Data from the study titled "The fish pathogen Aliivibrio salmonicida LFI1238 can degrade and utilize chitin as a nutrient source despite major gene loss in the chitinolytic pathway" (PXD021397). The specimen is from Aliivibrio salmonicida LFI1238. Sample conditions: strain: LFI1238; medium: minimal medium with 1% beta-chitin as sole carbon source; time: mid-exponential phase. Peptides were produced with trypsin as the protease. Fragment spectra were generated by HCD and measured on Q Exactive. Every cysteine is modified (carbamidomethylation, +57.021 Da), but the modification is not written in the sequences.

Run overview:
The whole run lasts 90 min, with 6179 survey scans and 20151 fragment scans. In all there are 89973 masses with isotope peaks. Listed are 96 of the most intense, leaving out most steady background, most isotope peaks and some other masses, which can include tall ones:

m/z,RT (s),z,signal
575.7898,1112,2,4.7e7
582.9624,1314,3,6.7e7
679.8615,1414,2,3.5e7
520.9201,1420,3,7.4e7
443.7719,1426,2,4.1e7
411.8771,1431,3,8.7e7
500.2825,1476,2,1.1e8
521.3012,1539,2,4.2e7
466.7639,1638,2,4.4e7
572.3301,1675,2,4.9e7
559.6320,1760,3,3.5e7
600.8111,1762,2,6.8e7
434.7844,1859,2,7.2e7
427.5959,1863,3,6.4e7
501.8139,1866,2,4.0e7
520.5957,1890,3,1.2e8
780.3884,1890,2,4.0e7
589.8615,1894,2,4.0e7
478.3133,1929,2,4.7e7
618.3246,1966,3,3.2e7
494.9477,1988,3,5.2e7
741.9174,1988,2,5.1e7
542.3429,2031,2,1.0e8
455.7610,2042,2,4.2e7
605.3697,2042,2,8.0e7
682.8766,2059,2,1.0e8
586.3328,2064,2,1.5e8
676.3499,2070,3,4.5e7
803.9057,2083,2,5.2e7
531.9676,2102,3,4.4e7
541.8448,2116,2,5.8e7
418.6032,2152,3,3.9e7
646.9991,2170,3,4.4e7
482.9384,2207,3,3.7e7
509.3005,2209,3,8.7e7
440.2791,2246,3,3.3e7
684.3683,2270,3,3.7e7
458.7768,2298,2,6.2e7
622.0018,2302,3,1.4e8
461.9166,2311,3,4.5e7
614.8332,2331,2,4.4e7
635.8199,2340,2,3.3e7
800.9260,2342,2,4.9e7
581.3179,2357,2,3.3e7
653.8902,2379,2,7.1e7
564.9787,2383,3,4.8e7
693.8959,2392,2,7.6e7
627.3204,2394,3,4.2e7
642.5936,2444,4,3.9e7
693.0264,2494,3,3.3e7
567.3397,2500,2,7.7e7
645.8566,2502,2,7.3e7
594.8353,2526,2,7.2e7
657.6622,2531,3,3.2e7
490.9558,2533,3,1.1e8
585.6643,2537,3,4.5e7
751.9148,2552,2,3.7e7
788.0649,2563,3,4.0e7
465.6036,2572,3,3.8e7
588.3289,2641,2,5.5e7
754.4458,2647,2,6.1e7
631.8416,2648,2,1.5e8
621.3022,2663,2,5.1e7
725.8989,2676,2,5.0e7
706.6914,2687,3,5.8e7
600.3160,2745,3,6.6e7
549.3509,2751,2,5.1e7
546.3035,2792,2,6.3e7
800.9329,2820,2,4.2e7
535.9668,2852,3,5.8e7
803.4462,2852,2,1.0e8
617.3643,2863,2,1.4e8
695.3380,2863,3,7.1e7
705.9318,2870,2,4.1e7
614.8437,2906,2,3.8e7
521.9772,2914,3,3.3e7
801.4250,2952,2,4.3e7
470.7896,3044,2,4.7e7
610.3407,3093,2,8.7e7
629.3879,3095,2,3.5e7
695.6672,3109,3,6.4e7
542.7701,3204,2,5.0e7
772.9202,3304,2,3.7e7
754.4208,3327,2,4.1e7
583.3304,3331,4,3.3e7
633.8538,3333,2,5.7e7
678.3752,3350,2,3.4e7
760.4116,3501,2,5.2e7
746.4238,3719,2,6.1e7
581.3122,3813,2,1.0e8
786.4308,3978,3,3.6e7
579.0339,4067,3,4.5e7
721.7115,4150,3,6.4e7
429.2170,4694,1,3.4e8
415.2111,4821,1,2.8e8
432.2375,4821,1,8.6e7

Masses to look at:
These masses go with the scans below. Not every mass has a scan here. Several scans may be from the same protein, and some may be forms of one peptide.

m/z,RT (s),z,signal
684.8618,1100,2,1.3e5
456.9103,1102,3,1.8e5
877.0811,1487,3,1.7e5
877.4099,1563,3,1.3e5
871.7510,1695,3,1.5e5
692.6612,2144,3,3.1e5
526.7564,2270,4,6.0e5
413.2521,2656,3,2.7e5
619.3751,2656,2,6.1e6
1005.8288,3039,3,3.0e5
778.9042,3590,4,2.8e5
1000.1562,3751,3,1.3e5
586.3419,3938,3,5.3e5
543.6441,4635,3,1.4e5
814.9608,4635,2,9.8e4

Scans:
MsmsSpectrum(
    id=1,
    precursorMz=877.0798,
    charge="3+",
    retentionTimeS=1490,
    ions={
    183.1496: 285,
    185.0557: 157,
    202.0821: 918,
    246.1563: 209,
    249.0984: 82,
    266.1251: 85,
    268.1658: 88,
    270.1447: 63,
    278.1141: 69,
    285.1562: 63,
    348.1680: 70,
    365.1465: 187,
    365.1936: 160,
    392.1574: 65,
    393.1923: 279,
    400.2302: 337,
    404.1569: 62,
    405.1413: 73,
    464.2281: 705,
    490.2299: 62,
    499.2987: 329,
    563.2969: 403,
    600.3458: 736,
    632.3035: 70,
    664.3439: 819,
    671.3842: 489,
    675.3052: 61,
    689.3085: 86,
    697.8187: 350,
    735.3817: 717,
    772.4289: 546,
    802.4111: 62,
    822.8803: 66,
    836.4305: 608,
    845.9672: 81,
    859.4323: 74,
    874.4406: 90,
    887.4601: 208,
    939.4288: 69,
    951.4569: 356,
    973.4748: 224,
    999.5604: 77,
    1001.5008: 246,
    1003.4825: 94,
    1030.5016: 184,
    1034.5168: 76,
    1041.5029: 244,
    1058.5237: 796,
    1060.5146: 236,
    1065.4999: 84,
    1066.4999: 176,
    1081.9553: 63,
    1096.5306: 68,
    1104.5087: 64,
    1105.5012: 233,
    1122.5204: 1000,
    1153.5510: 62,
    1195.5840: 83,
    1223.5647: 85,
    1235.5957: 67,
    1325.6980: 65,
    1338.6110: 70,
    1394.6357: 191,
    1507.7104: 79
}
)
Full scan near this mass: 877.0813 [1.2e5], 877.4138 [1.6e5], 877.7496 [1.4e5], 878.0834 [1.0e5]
Annotated peaks: y11 1122.5204, b2 202.0821, y6 664.3439, y11-CH4SO 1058.5237, y6-CH4SO 600.3458, y7 735.3817, y4 464.2281, y8 836.4305, y8-CH4SO 772.4289, y7-CH4SO 671.3842, y5 563.2969, y9 951.4569, b13++ 697.8187, y4-CH4SO 400.2302, y5-CH4SO 499.2987, y3 393.1923, y10-CH4SO 1001.5008, b10 1060.5146, y11-NH3 1105.5012, y2 246.1563, y9-CH4SO 887.4601, b13 1394.6357, b3 365.1465, b2-NH3 185.0557, b9 1003.4825, b8 874.4406, internal GPI 268.1658, b13-NH3++ 689.3085, b11 1223.5647, y10 1065.4999, b14 1507.7104, b4-NH3 405.1413, b6 632.3035, internal NY 278.1141, y12 1235.5957, internal GYNG 392.1574, y11-H2O 1104.5087, internal NGL 285.1562, b4-H2O 404.1569
Sequence: SNYGPIKNEGYNGLGNDTATVAM(ox)AR
ID confidence: 99%
From: Peptidyl-prolyl cis-trans isomerase (rotA, B6EIB9)

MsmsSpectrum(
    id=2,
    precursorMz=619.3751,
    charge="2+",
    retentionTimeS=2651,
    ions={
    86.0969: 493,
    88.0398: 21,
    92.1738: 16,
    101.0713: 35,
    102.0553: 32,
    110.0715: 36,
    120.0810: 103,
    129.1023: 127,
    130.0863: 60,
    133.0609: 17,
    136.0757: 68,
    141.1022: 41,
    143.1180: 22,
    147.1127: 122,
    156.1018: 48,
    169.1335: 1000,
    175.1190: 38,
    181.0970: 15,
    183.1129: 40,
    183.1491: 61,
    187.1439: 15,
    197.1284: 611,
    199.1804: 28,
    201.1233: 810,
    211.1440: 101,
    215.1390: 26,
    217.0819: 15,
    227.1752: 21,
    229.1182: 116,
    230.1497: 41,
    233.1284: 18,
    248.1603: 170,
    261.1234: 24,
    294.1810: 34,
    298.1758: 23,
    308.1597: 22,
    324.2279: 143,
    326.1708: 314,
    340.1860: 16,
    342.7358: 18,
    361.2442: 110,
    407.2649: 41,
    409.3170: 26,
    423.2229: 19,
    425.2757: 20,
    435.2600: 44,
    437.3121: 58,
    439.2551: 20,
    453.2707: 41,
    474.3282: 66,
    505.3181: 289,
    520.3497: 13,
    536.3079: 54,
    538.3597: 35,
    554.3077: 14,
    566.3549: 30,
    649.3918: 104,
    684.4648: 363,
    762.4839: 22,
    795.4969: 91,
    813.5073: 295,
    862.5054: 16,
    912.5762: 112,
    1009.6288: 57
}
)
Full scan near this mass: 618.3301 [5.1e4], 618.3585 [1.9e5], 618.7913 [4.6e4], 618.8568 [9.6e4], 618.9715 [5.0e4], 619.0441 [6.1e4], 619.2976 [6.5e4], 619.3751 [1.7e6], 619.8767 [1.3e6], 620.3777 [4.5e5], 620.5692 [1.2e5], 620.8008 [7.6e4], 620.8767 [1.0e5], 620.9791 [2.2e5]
Annotated peaks: internal PV-CO 169.1335, a2 201.1233, internal PV 197.1284, imm L/I 86.0969, y6 684.4648, b3 326.1708, y7 813.5073, y9++ 505.3181, y2 248.1603, internal PII 324.2279, y1-H2O 129.1023, y1 147.1127, b2 229.1182, y8 912.5762, y3 361.2442, internal PVEPII 649.3918, internal IP 211.1440, y7-H2O 795.4969, y4 474.3282, internal IP-CO 183.1491, y1-NH3 130.0863, internal PIII 437.3121, y9 1009.6288, internal PVEPI 536.3079, internal EPII 453.2707, y2-H2O 230.1497, internal PIIIT 538.3597, imm E 102.0553, internal II-CO 199.1804, internal IT 215.1390, a3 298.1758, b3-H2O 308.1597, a1 88.0398, internal II 227.1752, internal IPVE 439.2551, internal PVEP 423.2229, y6++ 342.7358, internal EPI 340.1860, internal IT-CO 187.1439
Sequence: DIPVEPIIITK
ID confidence: 99%
From: Peptidyl-prolyl cis-trans isomerase (rotA, B6EIB9)

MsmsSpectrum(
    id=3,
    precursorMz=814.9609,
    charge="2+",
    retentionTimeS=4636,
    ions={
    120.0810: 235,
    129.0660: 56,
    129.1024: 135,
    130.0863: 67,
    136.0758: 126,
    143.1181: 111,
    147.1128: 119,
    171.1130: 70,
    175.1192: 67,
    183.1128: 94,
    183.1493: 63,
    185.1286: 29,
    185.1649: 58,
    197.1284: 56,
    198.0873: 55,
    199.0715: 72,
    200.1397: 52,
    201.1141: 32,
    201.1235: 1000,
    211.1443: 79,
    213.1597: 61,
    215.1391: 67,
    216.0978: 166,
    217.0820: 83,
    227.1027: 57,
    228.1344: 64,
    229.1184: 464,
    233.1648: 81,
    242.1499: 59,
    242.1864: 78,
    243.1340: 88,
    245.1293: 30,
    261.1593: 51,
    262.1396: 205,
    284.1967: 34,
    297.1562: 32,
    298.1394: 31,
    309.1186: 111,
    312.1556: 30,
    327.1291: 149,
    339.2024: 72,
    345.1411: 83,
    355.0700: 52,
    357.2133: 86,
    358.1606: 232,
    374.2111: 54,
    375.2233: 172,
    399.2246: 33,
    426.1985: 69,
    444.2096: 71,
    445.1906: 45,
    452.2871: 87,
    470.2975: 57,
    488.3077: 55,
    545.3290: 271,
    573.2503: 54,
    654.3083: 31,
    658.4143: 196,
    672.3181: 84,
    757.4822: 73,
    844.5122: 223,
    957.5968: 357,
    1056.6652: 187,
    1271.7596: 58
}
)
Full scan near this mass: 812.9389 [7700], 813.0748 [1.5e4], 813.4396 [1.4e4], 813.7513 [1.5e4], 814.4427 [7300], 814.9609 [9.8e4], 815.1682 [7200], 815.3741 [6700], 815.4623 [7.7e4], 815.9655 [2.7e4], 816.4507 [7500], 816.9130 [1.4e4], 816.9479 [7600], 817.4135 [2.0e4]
Annotated peaks: a2 201.1235, b2 229.1184, y9 957.5968, y5 545.3290, b3 358.1606, y8 844.5122, y2 262.1396, y6 658.4143, y10 1056.6652, y3 375.2233, internal SQ 216.0978, internal ESQ-H2O 327.1291, y1-H2O 129.1024, y1 147.1128, internal IG-CO 143.1181, internal IE 243.1340, y3-H2O 357.2133, b6 672.3181, internal ESQ 345.1411, internal ES 217.0820, y7 757.4822, internal ES-H2O 199.0715, internal ESQV 444.2096, internal IG 171.1130, internal IE-CO 215.1391, y1-NH3 130.0863, internal QV 228.1344, internal VL 213.1597, y12 1271.7596, internal VL-CO 185.1649, y4-H2O 470.2975, internal SQ-H2O 198.0873, y4 488.3077, b5 573.2503, internal QV-CO 200.1397, b4 445.1906, internal IGL 284.1967, internal GLID 399.2246, b6-H2O 654.3083
Sequence: DIESQVLSVIGLIDK
ID confidence: 99%
From: Uncharacterized protein (VSAL_II0815, B6ES83)

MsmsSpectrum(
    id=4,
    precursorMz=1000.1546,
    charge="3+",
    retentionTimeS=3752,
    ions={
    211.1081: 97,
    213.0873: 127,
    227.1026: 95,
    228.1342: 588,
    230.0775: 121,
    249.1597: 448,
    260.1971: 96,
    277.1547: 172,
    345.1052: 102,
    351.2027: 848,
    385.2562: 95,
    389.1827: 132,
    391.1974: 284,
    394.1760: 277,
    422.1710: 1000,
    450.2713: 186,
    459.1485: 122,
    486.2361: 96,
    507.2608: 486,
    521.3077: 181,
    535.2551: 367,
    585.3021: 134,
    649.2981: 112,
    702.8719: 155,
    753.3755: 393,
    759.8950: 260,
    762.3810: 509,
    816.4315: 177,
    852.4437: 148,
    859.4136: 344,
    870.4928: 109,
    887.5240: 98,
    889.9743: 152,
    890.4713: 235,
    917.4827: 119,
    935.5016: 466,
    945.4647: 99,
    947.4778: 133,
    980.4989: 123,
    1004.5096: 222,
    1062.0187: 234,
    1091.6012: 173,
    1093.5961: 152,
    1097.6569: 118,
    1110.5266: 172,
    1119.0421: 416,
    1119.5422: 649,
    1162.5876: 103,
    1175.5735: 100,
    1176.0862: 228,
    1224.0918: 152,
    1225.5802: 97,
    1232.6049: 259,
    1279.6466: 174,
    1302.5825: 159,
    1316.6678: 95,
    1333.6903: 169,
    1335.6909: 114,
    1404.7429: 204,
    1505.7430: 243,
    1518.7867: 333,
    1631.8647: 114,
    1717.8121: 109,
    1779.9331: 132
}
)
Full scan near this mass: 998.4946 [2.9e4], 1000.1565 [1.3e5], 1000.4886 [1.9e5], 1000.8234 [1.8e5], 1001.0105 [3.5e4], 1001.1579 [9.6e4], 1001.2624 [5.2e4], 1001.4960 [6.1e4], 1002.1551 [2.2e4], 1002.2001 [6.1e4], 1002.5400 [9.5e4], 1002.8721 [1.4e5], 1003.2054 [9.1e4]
Annotated peaks: b3 422.1710, y3 351.2027, y20++ isotope 1119.5422, internal IN 228.1342, b6 762.3810, a4 507.2608, y9 935.5016, internal YI-CO 249.1597, y20++ 1119.0421, b4 535.2551, y14 1518.7867, internal YIN 391.1974, a3 394.1760, y14++ 759.8950, y22++ 1232.6049, y16++ isotope 890.4713, y19++ 1062.0187, y18++ 1004.5096, y13 1404.7429, y4 450.2713, y5 521.3077, y15++ 816.4315, y10 1091.6012, internal YI 277.1547, y20-NH3++ 1110.5266, y12 1333.6903, y13++ 702.8719, y16++ 889.9743, y22-NH3++ 1224.0918, internal PPGYAV 585.3021, y17++ 947.4778, internal PGYA 389.1827, internal NDND 459.1485, internal ND 230.0775, y15 1631.8647, b5 649.2981, internal DND 345.1052, y21++ 1175.5735, internal PPGYA 486.2361, y12-NH3 1316.6678
Sequence: (pyro)-QFYINLNDNDFLNANQRPPGYAVFGK
ID confidence: 99%
From: Peptidyl-prolyl cis-trans isomerase (rotA, B6EIB9)
Probably mixed in: IGIPDPEGELQYVMNAVR (2+, m/z 1001.01): y7 852.4437, y8 980.4989, y11 1279.6466, y13 1505.7430, y15 1717.8121

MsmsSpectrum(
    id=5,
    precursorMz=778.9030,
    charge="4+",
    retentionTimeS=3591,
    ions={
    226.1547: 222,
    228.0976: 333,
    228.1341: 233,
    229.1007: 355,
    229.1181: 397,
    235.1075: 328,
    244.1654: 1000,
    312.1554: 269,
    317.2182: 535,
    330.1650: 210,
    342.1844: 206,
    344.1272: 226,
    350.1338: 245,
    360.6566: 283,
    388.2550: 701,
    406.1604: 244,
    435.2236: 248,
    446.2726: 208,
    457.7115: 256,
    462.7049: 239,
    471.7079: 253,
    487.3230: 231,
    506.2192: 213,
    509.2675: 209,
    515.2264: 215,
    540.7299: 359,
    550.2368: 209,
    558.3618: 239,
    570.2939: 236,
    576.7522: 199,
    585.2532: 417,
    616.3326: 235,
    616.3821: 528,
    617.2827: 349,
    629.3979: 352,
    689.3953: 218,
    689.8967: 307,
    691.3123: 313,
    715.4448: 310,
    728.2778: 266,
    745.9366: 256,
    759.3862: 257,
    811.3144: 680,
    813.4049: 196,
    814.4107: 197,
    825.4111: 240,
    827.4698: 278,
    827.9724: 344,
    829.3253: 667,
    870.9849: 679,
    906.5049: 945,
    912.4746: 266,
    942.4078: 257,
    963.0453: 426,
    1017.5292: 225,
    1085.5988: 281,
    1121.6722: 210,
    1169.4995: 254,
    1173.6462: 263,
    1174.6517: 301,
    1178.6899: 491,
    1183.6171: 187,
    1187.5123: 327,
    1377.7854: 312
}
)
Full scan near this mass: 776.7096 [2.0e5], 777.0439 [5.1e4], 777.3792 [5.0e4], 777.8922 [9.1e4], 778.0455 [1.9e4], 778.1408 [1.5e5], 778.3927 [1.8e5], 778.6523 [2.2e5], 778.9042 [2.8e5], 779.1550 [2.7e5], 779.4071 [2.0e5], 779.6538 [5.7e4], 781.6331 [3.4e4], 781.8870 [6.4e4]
Annotated peaks: y5++ 244.1654, y18++ 906.5049, y4 388.2550, b8-H2O 811.3144, y17++ 870.9849, b8 829.3253, y3 317.2182, y12 1178.6899, y19++ 963.0453, b12-H2O++ 585.2532, y7 629.3979, y16++ isotope 827.9724, b12 1187.5123, y14 1377.7854, y14++ isotope 689.8967, y22++ 1085.5988, y16++ 827.4698, b7 728.2778, b9 942.4078, y15++ 745.9366, b12-H2O 1169.4995, b9++ 471.7079, internal IASY 435.2236, b8-H2O++ 406.1604, b9-H2O++ 462.7049, y6 558.3618, y5 487.3230, y14++ 689.3953, b10++ 515.2264, b10-H2O++ 506.2192, y11 1121.6722, b6-H2O 550.2368
Sequence: NTHGTGCTLSSAIASYLAQGHELLAAVALGK isolated at M+1
ID confidence: 99%
From: hydroxymethylpyrimidine kinase (thiD, B6ERA9)

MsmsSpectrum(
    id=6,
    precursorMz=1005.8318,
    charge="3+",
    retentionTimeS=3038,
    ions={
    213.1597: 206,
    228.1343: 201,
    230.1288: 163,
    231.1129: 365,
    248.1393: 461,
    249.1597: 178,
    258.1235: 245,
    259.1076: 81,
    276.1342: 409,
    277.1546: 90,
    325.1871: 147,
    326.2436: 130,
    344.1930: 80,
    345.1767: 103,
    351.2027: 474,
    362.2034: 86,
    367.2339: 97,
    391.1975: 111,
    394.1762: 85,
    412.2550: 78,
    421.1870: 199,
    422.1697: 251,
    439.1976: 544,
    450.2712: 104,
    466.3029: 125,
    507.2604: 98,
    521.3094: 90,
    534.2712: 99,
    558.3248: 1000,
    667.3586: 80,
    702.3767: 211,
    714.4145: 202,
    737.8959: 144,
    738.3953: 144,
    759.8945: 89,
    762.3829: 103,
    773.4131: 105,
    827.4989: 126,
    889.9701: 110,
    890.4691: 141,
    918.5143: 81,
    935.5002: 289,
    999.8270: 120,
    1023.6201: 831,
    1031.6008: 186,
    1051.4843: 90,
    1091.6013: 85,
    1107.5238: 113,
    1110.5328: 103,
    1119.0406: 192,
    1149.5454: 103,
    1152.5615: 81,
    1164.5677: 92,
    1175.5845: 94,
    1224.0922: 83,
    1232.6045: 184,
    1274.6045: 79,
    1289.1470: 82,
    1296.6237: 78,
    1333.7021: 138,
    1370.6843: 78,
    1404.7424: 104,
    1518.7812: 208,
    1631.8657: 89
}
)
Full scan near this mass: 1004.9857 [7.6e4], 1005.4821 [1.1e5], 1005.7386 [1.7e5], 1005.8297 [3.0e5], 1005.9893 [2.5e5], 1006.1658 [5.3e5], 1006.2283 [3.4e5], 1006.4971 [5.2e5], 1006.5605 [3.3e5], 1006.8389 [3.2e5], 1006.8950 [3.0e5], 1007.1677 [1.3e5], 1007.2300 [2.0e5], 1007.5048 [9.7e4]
Against scan 4, this peptide measures about 17.03 Da heavier. The peaks in common include that scan's y13, y14, y14++, y15, y16++, y20++, y21++ and y22++. Moved by the same mass: that scan's b3 to 439.1976.
Annotated peaks: b3 439.1976, y3 351.2027, a2 248.1393, b2 276.1342, y9 935.5002, b3-NH3 422.1697, b2-H2O 258.1235, y14 1518.7812, internal IN 228.1343, b3-H2O 421.1870, y20++ 1119.0406, y22++ 1232.6045, internal YI-CO 249.1597, y16++ isotope 890.4691, y12 1333.7021, precursor-H2O+++ 999.8270, internal YIN 391.1975, y16++ 889.9701, y13 1404.7424, y4 450.2712, y20-NH3++ 1110.5328, b6-NH3 762.3829, b4-H2O 534.2712, y21++ 1175.5845, y5 521.3094, internal YI 277.1546, y15 1631.8657, y14++ 759.8945, y10 1091.6013, y22-NH3++ 1224.0922, y23++ 1289.1470, b2-NH3 259.1076, y12++ 667.3586, b22-H2O++ 1274.6045, y24++ 1370.6843
Sequence: QFYINLNDNDFLNANQRPPGYAVFGK
ID confidence: 99%
From: Peptidyl-prolyl cis-trans isomerase (rotA, B6EIB9)
Probably mixed in: VIIAGAGGAAHLPGM(ox)AAAFTSIPVLGVPVQSK (3+, m/z 1006.23): b2 213.1597, b3 326.2436, y3 362.2034, y5 558.3248, y7 714.4145, y8 827.4989, b11 918.5143, y10 1023.6201, b12 1031.6008

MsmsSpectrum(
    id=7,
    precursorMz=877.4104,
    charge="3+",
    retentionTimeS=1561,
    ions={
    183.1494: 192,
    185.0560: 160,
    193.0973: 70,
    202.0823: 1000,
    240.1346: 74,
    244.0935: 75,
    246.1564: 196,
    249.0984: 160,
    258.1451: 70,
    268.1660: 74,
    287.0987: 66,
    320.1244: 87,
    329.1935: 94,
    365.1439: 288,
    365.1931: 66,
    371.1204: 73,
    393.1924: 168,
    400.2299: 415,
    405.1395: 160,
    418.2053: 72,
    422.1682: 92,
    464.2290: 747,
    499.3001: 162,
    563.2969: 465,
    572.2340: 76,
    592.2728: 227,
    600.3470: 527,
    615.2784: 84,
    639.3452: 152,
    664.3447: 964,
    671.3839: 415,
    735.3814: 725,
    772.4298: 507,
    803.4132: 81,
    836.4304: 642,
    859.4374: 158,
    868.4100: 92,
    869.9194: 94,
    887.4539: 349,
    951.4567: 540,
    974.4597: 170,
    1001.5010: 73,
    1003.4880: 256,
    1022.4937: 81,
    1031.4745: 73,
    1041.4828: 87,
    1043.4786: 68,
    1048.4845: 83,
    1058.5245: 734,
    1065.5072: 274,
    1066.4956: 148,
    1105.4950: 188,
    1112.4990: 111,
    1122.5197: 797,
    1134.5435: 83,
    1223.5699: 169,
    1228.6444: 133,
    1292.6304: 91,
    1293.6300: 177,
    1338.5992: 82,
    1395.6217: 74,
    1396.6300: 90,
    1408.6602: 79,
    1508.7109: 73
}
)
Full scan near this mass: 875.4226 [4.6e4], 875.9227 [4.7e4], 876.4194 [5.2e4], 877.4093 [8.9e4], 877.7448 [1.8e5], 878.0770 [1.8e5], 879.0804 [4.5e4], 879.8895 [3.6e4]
Compared with scan 1, the neutral mass is about 0.99 Da heavier. The peaks in common include that scan's y4, y5, y6, y7, y8, y9, y10 and y11. Shifted by that mass: that scan's b13 to 1395.6217, b14 to 1508.7109.
Annotated peaks: b2 202.0823, y6 664.3447, y11 1122.5197, y4 464.2290, y11-CH4SO 1058.5245, y7 735.3814, y8 836.4304, y9 951.4567, y6-CH4SO 600.3470, y8-CH4SO 772.4298, y5 563.2969, y4-CH4SO 400.2299, y7-CH4SO 671.3839, y9-CH4SO 887.4539, b3 365.1439, y10 1065.5072, b9 1003.4880, y2 246.1564, y11-NH3 1105.4950, b11 1223.5699, y3 393.1924, y5-CH4SO 499.3001, b4-NH3 405.1395, b2-NH3 185.0560, internal PIKNEG 639.3452, y3-CH4SO 329.1935, b4 422.1682, y13 1292.6304, b13 isotope 1396.6300, b6-NH3 615.2784, b12 1338.5992, internal NE 244.0935, b13 1395.6217, internal GPI 268.1660, b14 1508.7109, y10-CH4SO 1001.5010, b10-NH3 1043.4786, internal GND 287.0987
Sequence: SNYGPIKNEGYN(deam)GLGNDTATVAM(ox)AR
ID confidence: 98%
From: Peptidyl-prolyl cis-trans isomerase (rotA, B6EIB9)

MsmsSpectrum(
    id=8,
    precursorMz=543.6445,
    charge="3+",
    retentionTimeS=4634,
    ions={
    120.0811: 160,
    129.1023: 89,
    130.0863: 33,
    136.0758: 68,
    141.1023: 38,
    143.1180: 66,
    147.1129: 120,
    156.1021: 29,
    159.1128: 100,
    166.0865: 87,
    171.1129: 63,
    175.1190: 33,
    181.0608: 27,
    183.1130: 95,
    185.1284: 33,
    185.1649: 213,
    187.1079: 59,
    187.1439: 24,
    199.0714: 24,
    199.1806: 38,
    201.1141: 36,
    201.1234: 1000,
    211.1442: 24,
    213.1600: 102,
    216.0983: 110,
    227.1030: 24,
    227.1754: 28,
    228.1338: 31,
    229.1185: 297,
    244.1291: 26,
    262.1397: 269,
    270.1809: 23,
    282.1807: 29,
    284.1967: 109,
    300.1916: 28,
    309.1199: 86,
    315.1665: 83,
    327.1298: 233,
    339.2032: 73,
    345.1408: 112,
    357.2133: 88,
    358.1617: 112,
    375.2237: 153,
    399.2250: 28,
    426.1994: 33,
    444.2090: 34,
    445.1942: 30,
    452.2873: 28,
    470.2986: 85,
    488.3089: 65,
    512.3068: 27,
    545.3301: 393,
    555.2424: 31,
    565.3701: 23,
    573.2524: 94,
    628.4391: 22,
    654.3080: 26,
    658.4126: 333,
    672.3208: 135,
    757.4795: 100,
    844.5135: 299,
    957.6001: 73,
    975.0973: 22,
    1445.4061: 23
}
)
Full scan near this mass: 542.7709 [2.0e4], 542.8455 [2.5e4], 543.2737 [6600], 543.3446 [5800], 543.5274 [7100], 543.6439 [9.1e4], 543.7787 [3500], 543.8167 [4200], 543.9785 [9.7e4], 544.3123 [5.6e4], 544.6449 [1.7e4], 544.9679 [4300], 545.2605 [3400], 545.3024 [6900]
The same neutral mass as scan 3, in a different charge state and at about the same time. The peaks in common include that scan's y2, y3, y4, y5, y6, y7, y8 and y9.
Annotated peaks: a2 201.1234, y5 545.3301, y6 658.4126, y8 844.5135, b2 229.1185, y2 262.1397, internal ESQ-H2O 327.1298, internal VL-CO 185.1649, y3 375.2237, b6 672.3208, y1 147.1129, b3 358.1617, internal ESQ 345.1408, internal SQ 216.0983, internal IGL 284.1967, internal VL 213.1600, y7 757.4795, internal SV-CO 159.1128, b5 573.2524, y1-H2O 129.1023, y3-H2O 357.2133, y4-H2O 470.2986, internal SQV 315.1665, y9 957.6001, internal IG-CO 143.1180, y4 488.3089, internal IG 171.1129, internal SV 187.1079, internal LI-CO 199.1806, internal ESQV 444.2090, y1-NH3 130.0863, b5-H2O 555.2424, internal QV 228.1338, b4 445.1942, internal VLS-H2O 282.1807, internal LI 227.1754, internal GLID 399.2250, internal VLS 300.1916, b6-H2O 654.3080, y2-H2O 244.1291, internal VIG 270.1809
Sequence: DIESQVLSVIGLIDK
ID confidence: 99%
From: Uncharacterized protein (VSAL_II0815, B6ES83)

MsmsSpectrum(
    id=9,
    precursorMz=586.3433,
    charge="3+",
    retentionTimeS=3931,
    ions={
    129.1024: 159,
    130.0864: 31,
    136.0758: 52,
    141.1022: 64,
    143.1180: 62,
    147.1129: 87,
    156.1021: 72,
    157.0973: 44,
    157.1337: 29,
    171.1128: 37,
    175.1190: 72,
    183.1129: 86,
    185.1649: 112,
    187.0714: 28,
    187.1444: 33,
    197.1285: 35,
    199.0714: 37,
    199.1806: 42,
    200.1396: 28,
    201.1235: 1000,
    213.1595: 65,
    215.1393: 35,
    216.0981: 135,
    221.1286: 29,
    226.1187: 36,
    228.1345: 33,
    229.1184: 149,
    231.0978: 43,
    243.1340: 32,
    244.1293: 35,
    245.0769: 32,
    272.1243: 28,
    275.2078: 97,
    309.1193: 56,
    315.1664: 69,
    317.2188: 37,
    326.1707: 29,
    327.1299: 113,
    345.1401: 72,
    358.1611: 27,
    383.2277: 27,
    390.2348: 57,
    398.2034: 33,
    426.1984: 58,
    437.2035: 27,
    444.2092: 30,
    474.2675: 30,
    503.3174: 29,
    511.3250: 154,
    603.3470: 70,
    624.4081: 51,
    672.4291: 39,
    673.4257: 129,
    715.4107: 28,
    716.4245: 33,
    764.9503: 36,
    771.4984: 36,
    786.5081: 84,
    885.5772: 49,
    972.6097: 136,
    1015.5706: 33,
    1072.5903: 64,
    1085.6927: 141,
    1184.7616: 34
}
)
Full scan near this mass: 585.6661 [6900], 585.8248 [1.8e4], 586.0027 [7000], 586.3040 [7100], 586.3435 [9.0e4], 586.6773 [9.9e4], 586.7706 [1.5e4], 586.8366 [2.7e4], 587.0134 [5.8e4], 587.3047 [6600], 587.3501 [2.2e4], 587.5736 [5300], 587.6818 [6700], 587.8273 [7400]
Relative to scan 8, the neutral mass is about 128.10 Da heavier. The peaks in common include scan 8's b2, b3 and y1. Moved by the same mass: scan 8's y2 to 390.2348 (y3 here), y3 to 503.3174 (y4 here), y5 to 673.4257 (y6 here), y6 to 786.5081 (y7 here), y7 to 885.5772 (y8 here).
Annotated peaks: a2 201.1235, y1-H2O 129.1024, b2 229.1184, y10 1085.6927, y9 972.6097, internal SQ 216.0981, y6 673.4257, internal ESQ-H2O 327.1299, internal VL-CO 185.1649, y2 275.2078, y1 147.1129, y7 786.5081, internal ESQ 345.1401, internal SQV 315.1664, internal VL 213.1595, internal IG-CO 143.1180, y3 390.2348, y8 885.5772, internal IG 171.1128, y14++ 764.9503, internal IE-CO 215.1393, internal DK 244.1293, y11 1184.7616, internal QV 228.1345, internal IE 243.1340, y1-NH3 130.0864, internal ESQV 444.2092, y4 503.3174, internal QV-CO 200.1396, b3 358.1611
Sequence: DIESQVLSVIGLIDKK
ID confidence: 99%
From: Uncharacterized protein (VSAL_II0815, B6ES83)

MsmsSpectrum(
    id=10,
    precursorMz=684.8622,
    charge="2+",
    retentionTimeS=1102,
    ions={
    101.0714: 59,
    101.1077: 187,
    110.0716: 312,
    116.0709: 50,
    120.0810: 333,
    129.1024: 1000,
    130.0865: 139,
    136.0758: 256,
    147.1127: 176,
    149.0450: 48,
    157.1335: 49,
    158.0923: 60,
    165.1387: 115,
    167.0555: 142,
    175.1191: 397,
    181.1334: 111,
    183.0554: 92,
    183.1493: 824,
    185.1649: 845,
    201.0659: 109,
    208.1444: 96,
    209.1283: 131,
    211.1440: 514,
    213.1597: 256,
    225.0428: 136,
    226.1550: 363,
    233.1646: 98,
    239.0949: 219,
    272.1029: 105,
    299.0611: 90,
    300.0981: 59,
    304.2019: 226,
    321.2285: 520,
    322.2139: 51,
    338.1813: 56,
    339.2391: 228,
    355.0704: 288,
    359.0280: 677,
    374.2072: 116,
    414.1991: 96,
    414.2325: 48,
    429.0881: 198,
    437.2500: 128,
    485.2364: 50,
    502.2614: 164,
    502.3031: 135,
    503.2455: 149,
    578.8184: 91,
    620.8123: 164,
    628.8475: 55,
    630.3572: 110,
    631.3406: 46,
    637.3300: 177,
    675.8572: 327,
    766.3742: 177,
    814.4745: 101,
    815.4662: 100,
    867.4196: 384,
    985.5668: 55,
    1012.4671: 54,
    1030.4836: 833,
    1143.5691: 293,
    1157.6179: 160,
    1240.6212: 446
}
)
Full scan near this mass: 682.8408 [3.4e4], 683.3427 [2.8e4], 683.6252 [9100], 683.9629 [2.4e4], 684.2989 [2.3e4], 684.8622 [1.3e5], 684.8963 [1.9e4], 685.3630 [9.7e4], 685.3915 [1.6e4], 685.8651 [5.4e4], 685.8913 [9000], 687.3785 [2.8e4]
Annotated peaks: y8 1030.4836, b3-H2O 321.2285, y10 1240.6212, y1 175.1191, y7 867.4196, b2 226.1550, precursor-H2O++ 675.8572, y9 1143.5691, imm Y 136.0758, b3 339.2391, a1 101.1077, y5 637.3300, y6 766.3742, y10++ 620.8123, b4 502.3031, b2-NH3 209.1283, y3 437.2500, internal PIY 374.2072, b2-H2O 208.1444, y1-NH3 158.0923, y2 338.1813, y8-H2O 1012.4671, b3-NH3 322.2139
Sequence: KPIYTEAEVYR
ID confidence: 99%
From: Transposase (VSAL_I0393, B6EGL6)

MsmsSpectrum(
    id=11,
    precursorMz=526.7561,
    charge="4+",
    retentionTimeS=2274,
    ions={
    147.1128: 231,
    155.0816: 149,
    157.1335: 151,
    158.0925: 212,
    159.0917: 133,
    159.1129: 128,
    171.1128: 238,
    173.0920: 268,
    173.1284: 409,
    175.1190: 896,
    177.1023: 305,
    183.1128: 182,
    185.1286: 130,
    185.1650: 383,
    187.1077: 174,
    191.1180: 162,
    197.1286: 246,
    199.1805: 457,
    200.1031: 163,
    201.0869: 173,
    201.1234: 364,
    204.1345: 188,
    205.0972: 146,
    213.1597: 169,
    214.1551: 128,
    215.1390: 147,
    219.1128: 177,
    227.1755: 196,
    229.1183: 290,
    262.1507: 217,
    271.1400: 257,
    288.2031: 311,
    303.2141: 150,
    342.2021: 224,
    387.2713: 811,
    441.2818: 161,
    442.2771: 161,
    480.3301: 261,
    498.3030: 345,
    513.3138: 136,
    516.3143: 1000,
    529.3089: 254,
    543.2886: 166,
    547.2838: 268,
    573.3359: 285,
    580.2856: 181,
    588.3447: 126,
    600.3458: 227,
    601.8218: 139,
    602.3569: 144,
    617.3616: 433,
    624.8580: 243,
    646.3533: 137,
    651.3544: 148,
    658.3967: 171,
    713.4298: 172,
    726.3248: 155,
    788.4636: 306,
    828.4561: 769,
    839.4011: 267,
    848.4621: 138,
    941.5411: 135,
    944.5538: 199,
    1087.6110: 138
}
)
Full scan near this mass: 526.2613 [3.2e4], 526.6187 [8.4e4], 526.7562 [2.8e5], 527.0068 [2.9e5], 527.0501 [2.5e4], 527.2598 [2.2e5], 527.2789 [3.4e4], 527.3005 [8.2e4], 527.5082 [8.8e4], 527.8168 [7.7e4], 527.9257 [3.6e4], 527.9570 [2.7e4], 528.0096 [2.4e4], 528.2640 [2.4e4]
Annotated peaks: -
Sequence: no peptide assigned

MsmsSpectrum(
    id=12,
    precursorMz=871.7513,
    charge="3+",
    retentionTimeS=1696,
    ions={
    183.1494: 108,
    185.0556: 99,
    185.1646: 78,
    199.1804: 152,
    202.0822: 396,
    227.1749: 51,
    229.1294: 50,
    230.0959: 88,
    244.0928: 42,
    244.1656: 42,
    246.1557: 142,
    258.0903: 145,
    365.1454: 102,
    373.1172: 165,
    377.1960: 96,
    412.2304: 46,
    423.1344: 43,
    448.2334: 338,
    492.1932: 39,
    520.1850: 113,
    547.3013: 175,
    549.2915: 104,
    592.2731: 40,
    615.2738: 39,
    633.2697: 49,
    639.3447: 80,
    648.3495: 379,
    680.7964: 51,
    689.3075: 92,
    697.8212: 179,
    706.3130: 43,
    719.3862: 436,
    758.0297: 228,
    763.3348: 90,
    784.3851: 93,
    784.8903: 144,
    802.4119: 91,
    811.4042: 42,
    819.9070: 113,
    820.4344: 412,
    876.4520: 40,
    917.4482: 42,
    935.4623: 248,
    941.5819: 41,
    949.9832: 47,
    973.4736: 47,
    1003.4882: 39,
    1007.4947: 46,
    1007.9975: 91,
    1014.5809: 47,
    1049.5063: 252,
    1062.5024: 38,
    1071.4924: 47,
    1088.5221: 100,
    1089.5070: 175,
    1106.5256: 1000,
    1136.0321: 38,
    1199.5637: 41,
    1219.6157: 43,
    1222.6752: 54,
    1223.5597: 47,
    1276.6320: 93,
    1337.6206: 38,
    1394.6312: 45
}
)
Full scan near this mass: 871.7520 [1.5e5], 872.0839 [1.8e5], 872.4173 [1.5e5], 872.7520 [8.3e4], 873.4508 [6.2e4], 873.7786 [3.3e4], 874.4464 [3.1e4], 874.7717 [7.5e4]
Relative to scan 1, this peptide measures about 15.99 Da lighter. Shared peaks include scan 1's b2, b3, b9, b11, b13, b13++ and y2. Shifted by that mass: that scan's y4 to 448.2334, y5 to 547.3013, y6 to 648.3495, y7 to 719.3862, y8 to 820.4344.
Annotated peaks: y11 1106.5256, y7 719.3862, y8 820.4344, b2 202.0822, y6 648.3495, y4 448.2334, y10 1049.5063, y9 935.4623, b13++ 697.8212, y11-NH3 1089.5070, y5 547.3013, y2 246.1557, b3 365.1454, y11-H2O 1088.5221, b2-NH3 185.0556, y3 377.1960, y13 1276.6320, b13-NH3++ 689.3075, internal PIKNEG 639.3447, y2-NH3 229.1294, b11 1223.5597, b13 1394.6312, y12 1219.6157, internal NE 244.0928, y9-H2O 917.4482, b9 1003.4882, b6-NH3 615.2738, b12 1337.6206
Sequence: SNYGPIKNEGYNGLGNDTATVAMAR
ID confidence: 99%
From: Peptidyl-prolyl cis-trans isomerase (rotA, B6EIB9)

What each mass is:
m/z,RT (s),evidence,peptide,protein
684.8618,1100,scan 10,KPIYTEAEVYR,Transposase (B6EGL6)
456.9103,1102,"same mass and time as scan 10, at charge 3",KPIYTEAEVYR,Transposase (B6EGL6)
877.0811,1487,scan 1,SNYGPIKNEGYNGLGNDTATVAM(ox)AR,rotA
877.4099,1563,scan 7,SNYGPIKNEGYN(deam)GLGNDTATVAM(ox)AR,rotA
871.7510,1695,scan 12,SNYGPIKNEGYNGLGNDTATVAMAR,rotA
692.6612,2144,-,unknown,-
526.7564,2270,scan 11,unknown,-
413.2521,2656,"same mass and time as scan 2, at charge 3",DIPVEPIIITK,rotA
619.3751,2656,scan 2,DIPVEPIIITK,rotA
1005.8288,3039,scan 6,QFYINLNDNDFLNANQRPPGYAVFGK,rotA
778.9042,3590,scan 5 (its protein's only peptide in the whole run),NTHGTGCTLSSAIASYLAQGHELLAAVALGK isolated at M+1,thiD (rests on one peptide)
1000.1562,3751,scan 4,(pyro)-QFYINLNDNDFLNANQRPPGYAVFGK,rotA
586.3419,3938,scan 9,DIESQVLSVIGLIDKK,Uncharacterized protein (B6ES83)
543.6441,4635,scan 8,DIESQVLSVIGLIDK,Uncharacterized protein (B6ES83)
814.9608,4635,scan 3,DIESQVLSVIGLIDK,Uncharacterized protein (B6ES83)

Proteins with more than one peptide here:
- Scans 1, 2, 4, 6, 7 and 12: 3 peptides of Peptidyl-prolyl cis-trans isomerase (rotA, B6EIB9). These scans cover residues 86-110, 120-145 and 170-180 of its 185 residues.
- Scans 3, 8 and 9: 2 peptides of Uncharacterized protein (VSAL_II0815, B6ES83). These scans cover residues 18-33 of its 80 residues.